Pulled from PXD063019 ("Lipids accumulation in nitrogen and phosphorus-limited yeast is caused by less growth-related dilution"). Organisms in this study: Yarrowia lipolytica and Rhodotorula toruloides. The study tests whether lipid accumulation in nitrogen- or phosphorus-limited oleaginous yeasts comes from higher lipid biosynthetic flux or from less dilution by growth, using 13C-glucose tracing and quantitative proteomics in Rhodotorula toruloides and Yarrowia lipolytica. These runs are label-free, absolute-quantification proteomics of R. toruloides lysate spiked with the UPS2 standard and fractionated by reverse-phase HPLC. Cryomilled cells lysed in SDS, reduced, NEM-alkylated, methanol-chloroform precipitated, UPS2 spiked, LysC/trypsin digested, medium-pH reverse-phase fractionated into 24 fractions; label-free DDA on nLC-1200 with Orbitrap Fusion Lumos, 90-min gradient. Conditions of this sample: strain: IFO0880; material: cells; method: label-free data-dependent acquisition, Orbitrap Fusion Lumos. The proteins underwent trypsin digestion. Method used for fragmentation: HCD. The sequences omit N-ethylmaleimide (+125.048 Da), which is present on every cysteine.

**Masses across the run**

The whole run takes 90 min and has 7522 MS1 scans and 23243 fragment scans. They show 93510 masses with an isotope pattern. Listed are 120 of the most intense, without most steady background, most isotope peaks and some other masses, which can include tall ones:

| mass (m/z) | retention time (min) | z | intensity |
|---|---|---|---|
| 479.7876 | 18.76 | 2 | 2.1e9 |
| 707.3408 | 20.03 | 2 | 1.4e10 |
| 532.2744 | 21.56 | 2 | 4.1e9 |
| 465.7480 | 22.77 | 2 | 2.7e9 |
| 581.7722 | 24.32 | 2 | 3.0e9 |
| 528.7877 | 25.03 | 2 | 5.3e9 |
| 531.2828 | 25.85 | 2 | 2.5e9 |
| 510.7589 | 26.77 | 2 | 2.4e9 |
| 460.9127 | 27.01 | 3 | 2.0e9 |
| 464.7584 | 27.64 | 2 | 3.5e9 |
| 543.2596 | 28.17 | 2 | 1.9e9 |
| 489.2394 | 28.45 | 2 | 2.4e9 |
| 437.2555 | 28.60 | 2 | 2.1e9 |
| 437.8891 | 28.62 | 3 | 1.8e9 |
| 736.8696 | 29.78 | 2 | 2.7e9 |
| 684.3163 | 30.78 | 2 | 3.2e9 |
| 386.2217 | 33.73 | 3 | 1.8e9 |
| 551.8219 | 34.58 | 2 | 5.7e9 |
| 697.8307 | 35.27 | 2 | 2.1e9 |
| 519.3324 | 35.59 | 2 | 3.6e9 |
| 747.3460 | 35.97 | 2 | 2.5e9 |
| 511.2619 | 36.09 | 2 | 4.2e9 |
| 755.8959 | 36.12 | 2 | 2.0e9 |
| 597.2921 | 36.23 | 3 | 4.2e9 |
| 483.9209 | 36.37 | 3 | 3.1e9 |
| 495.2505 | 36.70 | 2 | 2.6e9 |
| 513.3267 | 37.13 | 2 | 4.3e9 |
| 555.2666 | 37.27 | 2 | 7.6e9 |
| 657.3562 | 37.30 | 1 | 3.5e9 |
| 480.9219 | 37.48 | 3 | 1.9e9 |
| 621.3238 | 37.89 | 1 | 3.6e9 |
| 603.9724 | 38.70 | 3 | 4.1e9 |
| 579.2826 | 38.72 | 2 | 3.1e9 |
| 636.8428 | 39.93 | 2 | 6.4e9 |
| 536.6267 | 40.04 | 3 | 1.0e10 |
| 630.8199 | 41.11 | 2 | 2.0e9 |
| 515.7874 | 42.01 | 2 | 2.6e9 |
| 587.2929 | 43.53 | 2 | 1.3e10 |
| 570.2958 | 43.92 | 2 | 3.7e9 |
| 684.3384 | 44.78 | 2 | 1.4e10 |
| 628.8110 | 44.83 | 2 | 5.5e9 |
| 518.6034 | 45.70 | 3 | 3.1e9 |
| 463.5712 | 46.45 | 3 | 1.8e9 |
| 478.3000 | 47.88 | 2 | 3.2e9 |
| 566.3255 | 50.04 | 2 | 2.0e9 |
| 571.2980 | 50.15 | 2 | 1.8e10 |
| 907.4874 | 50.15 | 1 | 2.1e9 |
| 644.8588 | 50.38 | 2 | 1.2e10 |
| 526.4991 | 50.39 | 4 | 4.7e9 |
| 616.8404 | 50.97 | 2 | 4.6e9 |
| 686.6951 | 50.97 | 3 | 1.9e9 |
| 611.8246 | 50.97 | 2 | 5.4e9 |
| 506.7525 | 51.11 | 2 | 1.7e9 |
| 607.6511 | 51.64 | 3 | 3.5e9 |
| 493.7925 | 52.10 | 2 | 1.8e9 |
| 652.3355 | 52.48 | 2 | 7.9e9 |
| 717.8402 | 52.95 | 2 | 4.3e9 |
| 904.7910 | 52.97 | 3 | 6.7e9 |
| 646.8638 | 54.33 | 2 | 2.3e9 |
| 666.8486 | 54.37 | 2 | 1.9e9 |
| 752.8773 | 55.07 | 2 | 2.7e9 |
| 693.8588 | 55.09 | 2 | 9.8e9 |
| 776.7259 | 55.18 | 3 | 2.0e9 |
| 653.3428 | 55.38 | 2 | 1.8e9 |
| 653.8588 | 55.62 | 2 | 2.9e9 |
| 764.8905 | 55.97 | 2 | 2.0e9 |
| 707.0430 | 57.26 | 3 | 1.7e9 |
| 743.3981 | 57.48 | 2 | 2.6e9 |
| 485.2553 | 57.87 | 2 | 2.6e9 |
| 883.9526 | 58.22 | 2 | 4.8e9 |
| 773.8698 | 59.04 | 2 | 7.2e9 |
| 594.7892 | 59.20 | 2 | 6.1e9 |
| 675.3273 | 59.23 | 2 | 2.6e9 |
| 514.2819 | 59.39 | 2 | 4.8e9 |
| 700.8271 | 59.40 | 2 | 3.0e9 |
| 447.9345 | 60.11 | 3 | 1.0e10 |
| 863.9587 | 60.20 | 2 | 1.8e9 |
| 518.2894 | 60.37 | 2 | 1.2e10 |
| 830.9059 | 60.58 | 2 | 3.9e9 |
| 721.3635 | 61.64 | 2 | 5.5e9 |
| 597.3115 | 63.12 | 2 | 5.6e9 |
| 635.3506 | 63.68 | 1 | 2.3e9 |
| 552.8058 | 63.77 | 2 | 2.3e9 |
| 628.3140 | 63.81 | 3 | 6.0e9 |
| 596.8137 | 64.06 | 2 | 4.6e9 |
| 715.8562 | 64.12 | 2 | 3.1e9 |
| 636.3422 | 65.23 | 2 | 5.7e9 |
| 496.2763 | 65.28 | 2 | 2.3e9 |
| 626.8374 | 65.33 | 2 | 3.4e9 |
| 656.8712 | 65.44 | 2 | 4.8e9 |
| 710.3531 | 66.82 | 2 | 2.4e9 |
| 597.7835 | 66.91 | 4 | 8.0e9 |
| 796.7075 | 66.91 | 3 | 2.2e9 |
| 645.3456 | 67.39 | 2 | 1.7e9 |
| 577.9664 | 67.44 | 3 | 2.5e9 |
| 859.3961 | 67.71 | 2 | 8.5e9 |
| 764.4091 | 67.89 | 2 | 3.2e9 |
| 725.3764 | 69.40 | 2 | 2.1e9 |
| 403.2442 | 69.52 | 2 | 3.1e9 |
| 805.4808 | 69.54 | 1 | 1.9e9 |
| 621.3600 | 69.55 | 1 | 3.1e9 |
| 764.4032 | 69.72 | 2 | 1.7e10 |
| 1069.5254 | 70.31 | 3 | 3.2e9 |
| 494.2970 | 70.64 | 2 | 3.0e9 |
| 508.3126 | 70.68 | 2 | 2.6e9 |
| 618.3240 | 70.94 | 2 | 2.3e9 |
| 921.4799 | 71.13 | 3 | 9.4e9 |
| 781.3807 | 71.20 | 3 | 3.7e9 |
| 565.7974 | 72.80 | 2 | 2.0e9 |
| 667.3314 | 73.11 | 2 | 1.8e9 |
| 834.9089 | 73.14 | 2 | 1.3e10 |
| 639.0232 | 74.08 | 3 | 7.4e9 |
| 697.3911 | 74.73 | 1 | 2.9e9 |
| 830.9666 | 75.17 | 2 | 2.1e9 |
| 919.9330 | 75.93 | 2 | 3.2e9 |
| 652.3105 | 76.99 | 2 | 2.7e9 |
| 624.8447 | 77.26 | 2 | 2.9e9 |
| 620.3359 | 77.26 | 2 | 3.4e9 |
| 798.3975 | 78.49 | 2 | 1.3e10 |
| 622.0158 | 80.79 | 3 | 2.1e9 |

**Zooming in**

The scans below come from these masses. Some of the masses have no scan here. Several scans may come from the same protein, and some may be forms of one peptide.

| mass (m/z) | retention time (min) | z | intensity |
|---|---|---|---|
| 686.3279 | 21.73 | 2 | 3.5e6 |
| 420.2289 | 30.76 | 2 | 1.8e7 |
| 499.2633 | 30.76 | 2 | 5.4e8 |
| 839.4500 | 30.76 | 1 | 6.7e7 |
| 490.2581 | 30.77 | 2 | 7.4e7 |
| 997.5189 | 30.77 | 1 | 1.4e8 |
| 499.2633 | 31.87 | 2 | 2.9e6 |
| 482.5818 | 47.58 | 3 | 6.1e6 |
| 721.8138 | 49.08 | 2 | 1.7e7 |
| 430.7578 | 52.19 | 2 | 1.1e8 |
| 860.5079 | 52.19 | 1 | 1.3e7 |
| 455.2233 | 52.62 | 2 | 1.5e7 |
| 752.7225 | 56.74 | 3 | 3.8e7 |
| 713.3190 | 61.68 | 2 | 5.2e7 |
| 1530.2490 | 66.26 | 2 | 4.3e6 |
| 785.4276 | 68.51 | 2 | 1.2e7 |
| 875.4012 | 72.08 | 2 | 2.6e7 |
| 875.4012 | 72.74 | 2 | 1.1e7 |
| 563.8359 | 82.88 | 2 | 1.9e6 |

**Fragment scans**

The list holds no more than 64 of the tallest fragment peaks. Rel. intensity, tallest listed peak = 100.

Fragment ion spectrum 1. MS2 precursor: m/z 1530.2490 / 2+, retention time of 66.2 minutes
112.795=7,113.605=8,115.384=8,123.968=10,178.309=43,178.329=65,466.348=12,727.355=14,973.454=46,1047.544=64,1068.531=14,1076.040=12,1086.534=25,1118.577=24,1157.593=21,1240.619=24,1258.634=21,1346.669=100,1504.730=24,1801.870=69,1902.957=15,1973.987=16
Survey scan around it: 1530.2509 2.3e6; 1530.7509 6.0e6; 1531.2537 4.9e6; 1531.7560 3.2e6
Plausible peptides:
- AANASQTTLDIATPAESAPMAPSASATSAISR, probability 0.90
Source protein: GAF domain-containing protein (FGENESH: predicted gene_2.570, A0A0K3CAH2)
Identified fragments: 1346.669 y14 | 1801.870 y19 | 1047.544 y11 | 973.454 b10 | 1086.534 b11 | 1504.730 y16 | 1240.619 b13-H2O | 1118.577 y12 | 1157.593 b12 | 1258.634 b13 | 1973.987 y21 | 1902.957 y20 | 1068.531 b11-H2O

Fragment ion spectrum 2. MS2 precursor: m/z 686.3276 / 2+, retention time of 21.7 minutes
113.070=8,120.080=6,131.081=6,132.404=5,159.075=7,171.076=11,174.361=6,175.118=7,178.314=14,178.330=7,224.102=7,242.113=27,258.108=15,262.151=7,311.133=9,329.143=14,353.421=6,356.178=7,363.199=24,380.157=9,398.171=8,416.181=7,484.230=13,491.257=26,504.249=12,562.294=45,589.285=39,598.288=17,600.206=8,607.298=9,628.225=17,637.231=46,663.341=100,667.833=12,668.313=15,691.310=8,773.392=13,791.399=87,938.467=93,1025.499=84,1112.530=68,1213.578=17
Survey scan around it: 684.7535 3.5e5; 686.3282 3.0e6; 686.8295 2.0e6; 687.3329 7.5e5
Plausible peptides:
- ASTSSFQTAQTSR, probability 0.99
Source protein: GAF domain-containing protein (FGENESH: predicted gene_2.570, A0A0K3CAH2)
Identified fragments: 663.341 y6 | 938.467 y8 | 791.399 y7 | 1025.499 y9 | 1112.530 y10 | 562.294 y5 | 242.113 b3-H2O | 491.257 y4 | 363.199 y3 | 1213.578 y11 | 598.288 y11-H2O^2+ | 329.143 b4-H2O | 773.392 y7-H2O | 504.249 y9-H2O^2+ | 607.298 y11^2+ | 691.310 b7-H2O | 159.075 b2 | 262.151 y2 | 416.181 b5-H2O | 175.118 y1 | 131.081 a2 | 120.080 imm F

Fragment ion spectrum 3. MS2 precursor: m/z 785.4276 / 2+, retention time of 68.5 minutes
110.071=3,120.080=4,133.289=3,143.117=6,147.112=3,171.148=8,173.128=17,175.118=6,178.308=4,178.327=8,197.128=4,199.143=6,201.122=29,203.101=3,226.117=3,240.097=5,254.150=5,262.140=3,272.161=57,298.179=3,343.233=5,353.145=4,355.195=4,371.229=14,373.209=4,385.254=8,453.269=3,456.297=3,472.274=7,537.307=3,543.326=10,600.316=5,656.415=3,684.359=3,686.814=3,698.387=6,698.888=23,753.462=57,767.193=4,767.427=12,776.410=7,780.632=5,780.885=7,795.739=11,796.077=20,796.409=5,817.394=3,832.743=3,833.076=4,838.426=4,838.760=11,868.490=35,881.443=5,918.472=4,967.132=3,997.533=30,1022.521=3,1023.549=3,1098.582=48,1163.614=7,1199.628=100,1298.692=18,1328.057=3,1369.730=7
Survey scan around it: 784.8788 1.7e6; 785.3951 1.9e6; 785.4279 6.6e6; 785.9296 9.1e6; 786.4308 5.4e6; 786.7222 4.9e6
Plausible peptides:
- SLAVTTEDPISALPR, probability 0.99
Source protein: GAF domain-containing protein (FGENESH: predicted gene_2.570, A0A0K3CAH2)
Identified fragments: 1199.628 y11 | 272.161 b3 | 753.462 y7 | 1098.582 y10 | 868.490 y8 | 997.533 y9 | 201.122 b2 | 1298.692 b13 | 173.128 a2 | 371.229 b4 | 543.326 y5 | 385.254 y3 | 1369.730 y13 | 472.274 b5 | 175.118 y1 | 343.233 a4 | 254.150 b3-H2O | 600.316 y11^2+ | 373.209 int AVTT | 456.297 y4 | 203.101 int TT | 656.415 y6 | 817.394 b8 | 684.359 b7-H2O

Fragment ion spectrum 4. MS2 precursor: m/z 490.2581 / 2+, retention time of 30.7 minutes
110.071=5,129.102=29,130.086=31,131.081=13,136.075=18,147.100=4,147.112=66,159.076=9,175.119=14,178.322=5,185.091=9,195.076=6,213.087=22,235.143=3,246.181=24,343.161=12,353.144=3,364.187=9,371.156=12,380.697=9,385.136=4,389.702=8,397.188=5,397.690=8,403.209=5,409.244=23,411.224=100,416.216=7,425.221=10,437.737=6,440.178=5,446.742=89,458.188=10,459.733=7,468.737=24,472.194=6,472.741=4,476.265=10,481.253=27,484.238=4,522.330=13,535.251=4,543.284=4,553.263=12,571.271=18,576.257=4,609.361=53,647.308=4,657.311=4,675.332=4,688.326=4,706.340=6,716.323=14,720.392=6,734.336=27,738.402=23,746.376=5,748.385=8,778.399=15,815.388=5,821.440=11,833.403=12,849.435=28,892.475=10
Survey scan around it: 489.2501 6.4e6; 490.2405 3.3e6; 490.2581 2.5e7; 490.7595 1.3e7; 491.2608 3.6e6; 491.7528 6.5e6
Plausible peptides:
- SAT[-18.0106]ESIYVK, probability 0.90
Source protein: T-complex protein 1 subunit alpha (FGENESH: predicted gene_7.140, A0A0K3CDU1)
Identified fragments: 411.224 y7^2+ | 446.742 y8^2+ | 147.112 y1 | 609.361 y5 | 130.086 y1-NH3 | 129.102 y1-H2O | 734.336 b7 | 481.253 parent-H2O^2+ | 246.181 y2 | 738.402 y6 | 409.244 y3 | 213.087 int T[-18.0106]E | 571.271 b6 | 136.075 imm Y | 716.323 b7-H2O | 522.330 y4 | 131.081 a2 | 343.161 a4 | 553.263 b6-H2O | 371.156 b4 | 833.403 b8 | 821.440 y7 | 458.188 b5 | 892.475 y8 | 185.091 int T[-18.0106]E-CO | 364.187 int SIY | 159.076 b2 | 720.392 y6-H2O | 706.340 a7 | 195.076 int T[-18.0106]E-H2O | 437.737 y8-H2O^2+ | 440.178 b5-H2O | 815.388 b8-H2O | 353.144 b4-H2O

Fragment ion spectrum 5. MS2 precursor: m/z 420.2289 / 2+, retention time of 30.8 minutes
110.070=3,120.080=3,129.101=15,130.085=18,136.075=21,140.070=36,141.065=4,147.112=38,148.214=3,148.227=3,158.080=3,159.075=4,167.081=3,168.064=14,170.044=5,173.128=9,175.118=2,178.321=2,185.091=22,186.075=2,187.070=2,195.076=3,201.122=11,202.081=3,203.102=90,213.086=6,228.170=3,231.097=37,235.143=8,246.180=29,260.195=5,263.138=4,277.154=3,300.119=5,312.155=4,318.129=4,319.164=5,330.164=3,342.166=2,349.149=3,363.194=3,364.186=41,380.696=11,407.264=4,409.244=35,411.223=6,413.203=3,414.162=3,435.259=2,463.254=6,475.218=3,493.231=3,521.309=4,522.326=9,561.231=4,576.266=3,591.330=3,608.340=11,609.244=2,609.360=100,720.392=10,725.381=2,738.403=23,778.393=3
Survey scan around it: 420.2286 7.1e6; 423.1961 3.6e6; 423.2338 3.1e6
Relative to scan 4, the neutral mass is about 140.06 Da lighter. The two peak together, so the shorter may have broken off the longer in the ion source. The peaks in common include scan 4's y1, y2, y3, y4, y5 and y6. Moved by the same mass: that scan's b4 to 231.097 (b2 here), b5 to 318.129 (b3 here).
Plausible peptides:
- TESIYVK, probability 0.99
Source protein: T-complex protein 1 subunit alpha (FGENESH: predicted gene_7.140, A0A0K3CDU1)
Identified fragments: 609.360 y5 | 203.102 a2 | 364.186 int SIY | 147.112 y1 | 231.097 b2 | 409.244 y3 | 246.180 y2 | 738.403 y6 | 136.075 imm Y | 130.085 y1-NH3 | 129.101 y1-H2O | 201.122 int SI | 720.392 y6-H2O | 522.326 y4 | 173.128 int SI-CO | 235.143 int YV-CO | 411.223 parent-H2O^2+ | 463.254 int SIYV | 213.086 b2-H2O | 300.119 b3-H2O | 263.138 int YV | 318.129 b3 | 312.155 int ESI-H2O | 277.154 int IY | 228.170 y2-H2O | 413.203 b4-H2O | 576.266 b5-H2O | 493.231 int ESIY | 330.164 int ESI

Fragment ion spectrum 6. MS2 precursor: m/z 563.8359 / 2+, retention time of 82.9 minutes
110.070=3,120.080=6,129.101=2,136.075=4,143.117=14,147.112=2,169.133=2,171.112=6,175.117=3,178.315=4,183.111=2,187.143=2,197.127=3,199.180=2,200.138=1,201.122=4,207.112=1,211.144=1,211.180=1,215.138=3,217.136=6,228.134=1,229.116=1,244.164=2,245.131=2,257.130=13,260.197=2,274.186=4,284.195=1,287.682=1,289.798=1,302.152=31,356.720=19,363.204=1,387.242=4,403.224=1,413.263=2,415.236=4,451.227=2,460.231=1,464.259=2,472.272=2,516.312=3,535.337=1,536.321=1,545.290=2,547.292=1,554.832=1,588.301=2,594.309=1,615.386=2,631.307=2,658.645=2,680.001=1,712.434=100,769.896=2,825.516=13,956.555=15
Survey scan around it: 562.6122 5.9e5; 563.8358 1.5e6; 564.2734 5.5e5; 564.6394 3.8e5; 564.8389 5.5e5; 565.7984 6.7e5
Plausible peptides:
- GIMLPVLEVR, probability 0.99
Source protein: GAF domain-containing protein (FGENESH: predicted gene_2.570, A0A0K3CAH2)
Identified fragments: 712.434 y6 | 302.152 b3 | 356.720 y6^2+ | 956.555 y8 | 143.117 a2 | 825.516 y7 | 171.112 b2 | 217.136 int IM-CO | 201.122 int EV-CO | 274.186 y2 | 387.242 a4 | 415.236 b4 | 197.127 int PV | 516.312 y4 | 175.117 y1 | 413.263 y7^2+ | 245.131 int IM | 169.133 int PV-CO | 615.386 y5 | 403.224 y3 | 229.116 int EV | 554.832 parent-H2O^2+ | 211.144 int LP

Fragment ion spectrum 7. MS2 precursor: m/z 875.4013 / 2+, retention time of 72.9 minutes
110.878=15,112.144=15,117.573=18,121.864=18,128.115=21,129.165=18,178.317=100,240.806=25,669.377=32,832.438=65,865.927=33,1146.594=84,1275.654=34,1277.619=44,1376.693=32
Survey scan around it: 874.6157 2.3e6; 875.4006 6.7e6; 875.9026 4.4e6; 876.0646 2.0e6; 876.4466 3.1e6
Plausible peptides:
- EDETESNLYAFYIR, probability 0.90
Source protein: Activator of Hsp90 ATPase (FGENESH: predicted gene_7.388, A0A0K3CHM7)
Identified fragments: 1146.594 y9 | 832.438 y6 | 1275.654 y10 | 669.377 y5 | 1376.693 y11

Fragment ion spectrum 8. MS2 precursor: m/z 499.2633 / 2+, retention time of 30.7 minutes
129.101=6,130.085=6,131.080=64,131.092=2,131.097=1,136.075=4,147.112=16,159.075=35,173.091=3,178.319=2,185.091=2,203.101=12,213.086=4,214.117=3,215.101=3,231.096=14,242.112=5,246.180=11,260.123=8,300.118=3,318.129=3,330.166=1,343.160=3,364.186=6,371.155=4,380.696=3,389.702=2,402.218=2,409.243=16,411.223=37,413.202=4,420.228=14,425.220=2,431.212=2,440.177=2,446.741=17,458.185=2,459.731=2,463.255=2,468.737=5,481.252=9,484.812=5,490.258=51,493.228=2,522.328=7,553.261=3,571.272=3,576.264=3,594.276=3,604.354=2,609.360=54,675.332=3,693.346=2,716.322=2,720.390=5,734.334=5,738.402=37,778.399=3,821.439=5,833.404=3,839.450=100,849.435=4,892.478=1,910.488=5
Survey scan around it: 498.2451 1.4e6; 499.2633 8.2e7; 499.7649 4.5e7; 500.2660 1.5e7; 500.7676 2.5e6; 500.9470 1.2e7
Compared with scan 4, the neutral mass is about 18.01 Da heavier. Recurring here: that scan's b2, y1, y2, y3, y4, y5 and y6. Moved by the same mass, divided by the ion's charge: scan 4's y7 to 839.450, y7^2+ to 420.228, y8 to 910.488.
Plausible peptides:
- SATESIYVK, probability 0.99
Source protein: T-complex protein 1 subunit alpha (FGENESH: predicted gene_7.140, A0A0K3CDU1)
Identified fragments: 839.450 y7 | 131.080 a2 | 609.360 y5 | 490.258 parent-H2O^2+ | 738.402 y6 | 411.223 y7-H2O^2+ | 159.075 b2 | 446.741 y8-H2O^2+ | 147.112 y1 | 409.243 y3 | 420.228 y7^2+ | 231.096 int TE | 203.101 int TE-CO | 246.180 y2 | 260.123 b3 | 522.328 y4 | 130.085 y1-NH3 | 129.101 y1-H2O | 364.186 int SIY | 734.334 b7-H2O | 720.390 y6-H2O | 242.112 b3-H2O | 910.488 y8 | 821.439 y7-H2O | 213.086 int TE-H2O | 136.075 imm Y | 371.155 b4-H2O | 833.404 b8-H2O | 318.129 int TES | 571.272 b6-H2O | 173.091 int AT | 300.118 int TES-H2O | 431.212 int TESI | 493.228 int ESIY | 463.255 int SIYV | 458.185 b5-H2O | 892.478 y8-H2O | 330.166 int ESI

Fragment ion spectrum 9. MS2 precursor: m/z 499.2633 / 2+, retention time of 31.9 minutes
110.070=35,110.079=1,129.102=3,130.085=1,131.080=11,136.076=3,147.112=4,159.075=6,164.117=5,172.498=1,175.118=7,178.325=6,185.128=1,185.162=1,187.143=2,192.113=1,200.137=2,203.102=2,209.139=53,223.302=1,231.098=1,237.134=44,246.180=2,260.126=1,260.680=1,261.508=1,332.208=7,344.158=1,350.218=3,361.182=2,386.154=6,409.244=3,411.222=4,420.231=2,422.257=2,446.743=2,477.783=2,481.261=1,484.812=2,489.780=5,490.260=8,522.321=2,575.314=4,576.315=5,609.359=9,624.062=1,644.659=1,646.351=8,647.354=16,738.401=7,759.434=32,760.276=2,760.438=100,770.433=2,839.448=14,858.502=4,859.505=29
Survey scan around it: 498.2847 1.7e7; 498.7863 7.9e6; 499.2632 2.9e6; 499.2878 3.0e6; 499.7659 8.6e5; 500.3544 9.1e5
Same precursor as scan 8. The peaks in common include scan 8's y1, y2, y3, y4, y5, y6, y7 and y7^2+.
Plausible peptides:
- SATESIYVK, probability 0.99
Source protein: T-complex protein 1 subunit alpha (FGENESH: predicted gene_7.140, A0A0K3CDU1)
Identified fragments: 839.448 y7 | 131.080 a2 | 609.359 y5 | 490.260 parent-H2O^2+ | 738.401 y6 | 159.075 b2 | 411.222 y7-H2O^2+ | 147.112 y1 | 129.102 y1-H2O | 409.244 y3 | 136.076 imm Y | 246.180 y2 | 420.231 y7^2+ | 522.321 y4 | 446.743 y8-H2O^2+ | 260.126 b3 | 130.085 y1-NH3

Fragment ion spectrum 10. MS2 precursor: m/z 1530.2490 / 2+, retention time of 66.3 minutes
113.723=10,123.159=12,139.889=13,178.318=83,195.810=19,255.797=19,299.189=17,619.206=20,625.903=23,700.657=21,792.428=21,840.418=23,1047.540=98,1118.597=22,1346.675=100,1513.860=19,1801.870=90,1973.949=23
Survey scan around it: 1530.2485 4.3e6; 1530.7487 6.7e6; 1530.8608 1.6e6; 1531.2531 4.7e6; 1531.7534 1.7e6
The same precursor as scan 1 and at about the same time. Recurring here: scan 1's y11, y12, y14, y19 and y21.
Plausible peptides:
- AANASQTTLDIATPAESAPMAPSASATSAISR, probability 0.60
Source protein: GAF domain-containing protein (FGENESH: predicted gene_2.570, A0A0K3CAH2), if the peptide is right
Identified fragments: 1346.675 y14 | 1047.540 y11 | 1801.870 y19 | 1973.949 y21 | 840.418 b9-H2O | 1118.597 y12 | 792.428 y8

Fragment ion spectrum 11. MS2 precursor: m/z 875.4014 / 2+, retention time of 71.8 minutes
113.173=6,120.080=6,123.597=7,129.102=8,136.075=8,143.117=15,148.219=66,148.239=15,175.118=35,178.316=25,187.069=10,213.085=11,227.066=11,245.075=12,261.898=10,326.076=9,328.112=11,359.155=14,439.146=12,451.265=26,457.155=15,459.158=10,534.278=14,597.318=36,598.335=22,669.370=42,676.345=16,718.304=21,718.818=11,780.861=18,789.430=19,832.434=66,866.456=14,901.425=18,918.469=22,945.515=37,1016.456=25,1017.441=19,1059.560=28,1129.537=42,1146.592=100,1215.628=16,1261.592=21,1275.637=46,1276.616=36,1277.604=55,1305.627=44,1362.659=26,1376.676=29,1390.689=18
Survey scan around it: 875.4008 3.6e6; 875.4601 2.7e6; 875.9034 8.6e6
The same precursor as scan 7. Recurring here: that scan's y5, y6, y9, y10 and y11.
Plausible peptides:
- EDETESNLYAFYIR, probability 0.99
Source protein: Activator of Hsp90 ATPase (FGENESH: predicted gene_7.388, A0A0K3CHM7)
Identified fragments: 1146.592 y9 | 832.434 y6 | 1275.637 y10 | 669.370 y5 | 945.515 y7 | 175.118 y1 | 1376.676 y11 | 1059.560 y8 | 451.265 y3 | 598.335 y4 | 457.155 b4-H2O | 245.075 b2 | 227.066 b2-H2O | 136.075 imm Y | 120.080 imm F

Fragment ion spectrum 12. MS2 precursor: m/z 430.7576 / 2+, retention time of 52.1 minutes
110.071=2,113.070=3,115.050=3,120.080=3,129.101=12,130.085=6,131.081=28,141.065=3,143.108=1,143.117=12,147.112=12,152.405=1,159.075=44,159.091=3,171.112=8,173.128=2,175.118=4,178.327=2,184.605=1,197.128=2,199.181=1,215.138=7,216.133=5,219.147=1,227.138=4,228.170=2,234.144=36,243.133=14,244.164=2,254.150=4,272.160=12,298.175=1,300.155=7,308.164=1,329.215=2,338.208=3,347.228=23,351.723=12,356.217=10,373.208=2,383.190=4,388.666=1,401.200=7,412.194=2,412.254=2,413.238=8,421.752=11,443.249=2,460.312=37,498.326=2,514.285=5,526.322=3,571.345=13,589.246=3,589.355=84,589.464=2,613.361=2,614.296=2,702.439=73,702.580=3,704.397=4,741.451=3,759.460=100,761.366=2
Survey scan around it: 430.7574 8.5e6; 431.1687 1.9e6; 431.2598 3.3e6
Plausible peptides:
- TGLELLSK, probability 0.99
Source protein: 26S proteasome subunit RPN7-domain containing protein (FGENESH: predicted gene_17.28, A0A0K3CNX9)
Identified fragments: 759.460 y7 | 589.355 y5 | 702.439 y6 | 159.075 b2 | 460.312 y4 | 234.144 y2 | 131.081 a2 | 347.228 y3 | 243.133 int LE | 571.345 y5-H2O | 147.112 y1 | 143.117 int GL-CO | 129.101 y1-H2O | 351.723 y6^2+ | 272.160 b3 | 421.752 parent-H2O^2+ | 356.217 int LEL | 171.112 int GL | 413.238 int GLEL | 300.155 int GLE | 215.138 int LE-CO | 401.200 b4 | 130.085 y1-NH3 | 216.133 y2-H2O | 514.285 b5 | 383.190 b4-H2O | 254.150 b3-H2O | 741.451 y7-H2O | 141.065 b2-H2O | 338.208 int LEL-H2O | 244.164 a3 | 443.249 int ELLS | 329.215 y3-H2O | 373.208 a4

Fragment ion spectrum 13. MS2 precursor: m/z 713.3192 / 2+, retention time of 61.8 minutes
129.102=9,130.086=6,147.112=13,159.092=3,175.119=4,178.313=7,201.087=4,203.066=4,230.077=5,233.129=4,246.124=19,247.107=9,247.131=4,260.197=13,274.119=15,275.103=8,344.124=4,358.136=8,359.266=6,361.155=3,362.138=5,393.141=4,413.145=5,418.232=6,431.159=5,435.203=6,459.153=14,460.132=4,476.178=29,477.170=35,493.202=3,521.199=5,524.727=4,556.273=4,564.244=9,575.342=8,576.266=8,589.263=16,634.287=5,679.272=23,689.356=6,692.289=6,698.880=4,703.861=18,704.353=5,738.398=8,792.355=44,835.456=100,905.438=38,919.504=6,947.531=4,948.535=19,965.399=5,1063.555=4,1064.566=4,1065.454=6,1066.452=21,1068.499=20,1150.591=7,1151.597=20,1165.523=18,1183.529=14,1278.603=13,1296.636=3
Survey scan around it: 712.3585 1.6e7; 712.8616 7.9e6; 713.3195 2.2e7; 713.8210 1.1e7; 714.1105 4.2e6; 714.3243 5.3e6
Plausible peptides:
- GANDYLLDEMER, probability 0.99
Source protein: T-complex protein 1 subunit alpha (FGENESH: predicted gene_7.140, A0A0K3CDU1)
Identified fragments: 792.355 y6 | 905.438 y7 | 679.272 y5 | 1068.499 y8 | 1165.523 y9-H2O | 1183.529 y9 | 564.244 y4 | 358.136 b4 | 435.203 y3 | 521.199 b5 | 634.287 b6 | 175.119 y1 | 393.141 int NDY | 493.202 a5

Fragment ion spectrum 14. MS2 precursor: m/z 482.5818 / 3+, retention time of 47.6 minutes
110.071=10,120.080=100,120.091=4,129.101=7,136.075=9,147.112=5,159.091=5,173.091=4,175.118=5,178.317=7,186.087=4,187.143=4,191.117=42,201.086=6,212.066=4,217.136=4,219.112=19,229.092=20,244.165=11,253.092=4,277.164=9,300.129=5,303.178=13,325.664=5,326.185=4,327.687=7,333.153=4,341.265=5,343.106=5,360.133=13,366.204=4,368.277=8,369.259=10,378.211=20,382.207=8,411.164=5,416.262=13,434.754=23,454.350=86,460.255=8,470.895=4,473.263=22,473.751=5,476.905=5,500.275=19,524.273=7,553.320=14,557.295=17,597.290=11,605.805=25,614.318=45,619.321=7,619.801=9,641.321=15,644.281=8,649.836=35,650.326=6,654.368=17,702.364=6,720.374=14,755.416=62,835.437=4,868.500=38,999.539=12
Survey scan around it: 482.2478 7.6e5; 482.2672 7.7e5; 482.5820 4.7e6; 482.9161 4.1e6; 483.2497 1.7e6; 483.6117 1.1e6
Plausible peptides:
- FANNMITTHLGAR, probability 0.99
Source protein: GAF domain-containing protein (FGENESH: predicted gene_2.570, A0A0K3CAH2)
Identified fragments: 120.080 imm F | 755.416 y7 | 614.318 y11^2+ | 191.117 a2 | 868.500 y8 | 649.836 y12^2+ | 605.805 y11-NH3^2+ | 434.754 y8^2+ | 229.092 int NN | 378.211 y7^2+ | 500.275 y9^2+ | 219.112 b2 | 557.295 y10^2+ | 654.368 y6 | 641.321 y12-NH3^2+ | 553.320 y5 | 416.262 y4 | 303.178 y3 | 360.133 int NNM | 999.539 y9 | 110.071 imm H | 277.164 y5^2+ | 327.687 y6^2+ | 300.129 int ANN | 476.905 parent-NH3^3+ | 175.118 y1 | 186.087 int AN | 333.153 b3

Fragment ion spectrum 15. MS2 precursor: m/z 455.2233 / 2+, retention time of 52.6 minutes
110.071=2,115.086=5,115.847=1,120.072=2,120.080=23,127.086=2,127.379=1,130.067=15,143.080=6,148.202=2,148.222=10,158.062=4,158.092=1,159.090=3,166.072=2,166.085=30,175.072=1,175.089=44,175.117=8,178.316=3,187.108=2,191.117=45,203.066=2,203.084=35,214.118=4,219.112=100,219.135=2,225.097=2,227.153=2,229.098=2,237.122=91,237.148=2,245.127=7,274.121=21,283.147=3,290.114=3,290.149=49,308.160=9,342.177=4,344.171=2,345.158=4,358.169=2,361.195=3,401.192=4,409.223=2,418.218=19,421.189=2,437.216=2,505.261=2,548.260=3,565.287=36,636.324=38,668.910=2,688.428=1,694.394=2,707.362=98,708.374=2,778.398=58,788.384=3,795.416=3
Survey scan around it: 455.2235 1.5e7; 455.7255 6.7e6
Plausible peptides:
- MAAAFGWR, probability 0.99
Source protein: 26S proteasome subunit RPN7-domain containing protein (FGENESH: predicted gene_17.28, A0A0K3CNX9)
Identified fragments: 219.112 int AF | 707.362 y6 | 778.398 y7 | 290.149 int AAF | 191.117 int AF-CO | 175.089 a2 | 636.324 y5 | 565.287 y4 | 203.084 b2 | 120.080 imm F | 274.121 b3 | 418.218 y3 | 175.117 y1 | 143.080 int AA | 115.086 int AA-CO | 214.118 int AAA | 345.158 b4 | 401.192 y3-NH3 | 159.090 imm W | 283.147 y4^2+ | 548.260 y4-NH3 | 361.195 y2 | 344.171 y2-NH3 | 158.092 y1-NH3

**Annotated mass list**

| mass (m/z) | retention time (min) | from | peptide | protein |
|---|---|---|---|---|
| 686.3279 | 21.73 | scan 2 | ASTSSFQTAQTSR | GAF domain-containing protein (A0A0K3CAH2) |
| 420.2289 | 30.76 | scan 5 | TESIYVK | T-complex protein 1 subunit alpha (A0A0K3CDU1) |
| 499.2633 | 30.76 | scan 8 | SATESIYVK | T-complex protein 1 subunit alpha (A0A0K3CDU1) |
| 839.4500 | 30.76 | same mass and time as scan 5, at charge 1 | TESIYVK | T-complex protein 1 subunit alpha (A0A0K3CDU1) |
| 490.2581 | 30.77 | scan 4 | SAT[-18.0106]ESIYVK | T-complex protein 1 subunit alpha (A0A0K3CDU1) |
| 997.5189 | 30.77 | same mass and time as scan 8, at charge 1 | SATESIYVK | T-complex protein 1 subunit alpha (A0A0K3CDU1) |
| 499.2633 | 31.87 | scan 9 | SATESIYVK | T-complex protein 1 subunit alpha (A0A0K3CDU1) |
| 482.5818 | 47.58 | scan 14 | FANNMITTHLGAR | GAF domain-containing protein (A0A0K3CAH2) |
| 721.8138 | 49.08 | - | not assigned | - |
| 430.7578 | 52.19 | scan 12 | TGLELLSK | 26S proteasome subunit RPN7-domain containing protein (A0A0K3CNX9) |
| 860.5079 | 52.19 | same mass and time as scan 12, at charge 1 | TGLELLSK | 26S proteasome subunit RPN7-domain containing protein (A0A0K3CNX9) |
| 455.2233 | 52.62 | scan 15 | MAAAFGWR | 26S proteasome subunit RPN7-domain containing protein (A0A0K3CNX9) |
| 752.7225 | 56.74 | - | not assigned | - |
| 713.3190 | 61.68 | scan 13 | GANDYLLDEMER | T-complex protein 1 subunit alpha (A0A0K3CDU1) |
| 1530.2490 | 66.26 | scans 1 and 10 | AANASQTTLDIATPAESAPMAPSASATSAISR | GAF domain-containing protein (A0A0K3CAH2) |
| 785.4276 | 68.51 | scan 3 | SLAVTTEDPISALPR | GAF domain-containing protein (A0A0K3CAH2) |
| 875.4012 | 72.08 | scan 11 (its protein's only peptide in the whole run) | EDETESNLYAFYIR | Activator of Hsp90 ATPase (A0A0K3CHM7) (rests on one peptide) |
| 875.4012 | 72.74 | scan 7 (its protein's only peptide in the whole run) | EDETESNLYAFYIR | Activator of Hsp90 ATPase (A0A0K3CHM7) (rests on one peptide) |
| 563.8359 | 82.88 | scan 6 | GIMLPVLEVR | GAF domain-containing protein (A0A0K3CAH2) |

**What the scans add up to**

- Scans 1, 2, 3, 6 and 14: 5 peptides of GAF domain-containing protein (FGENESH: predicted gene_2.570, A0A0K3CAH2). These scans cover residues 57-69, 186-217, 344-356, 530-544 and 635-644 of its 686 residues. Scan 10 may belong here too.
- Scans 4, 5, 8, 9 and 13: 3 peptides of T-complex protein 1 subunit alpha (FGENESH: predicted gene_7.140, A0A0K3CDU1). These scans cover residues 216-224 and 391-402 of its 560 residues.
- Scans 12 and 15: 2 peptides of 26S proteasome subunit RPN7-domain containing protein (FGENESH: predicted gene_17.28, A0A0K3CNX9). These scans cover residues 355-362 and 404-411 of its 508 residues.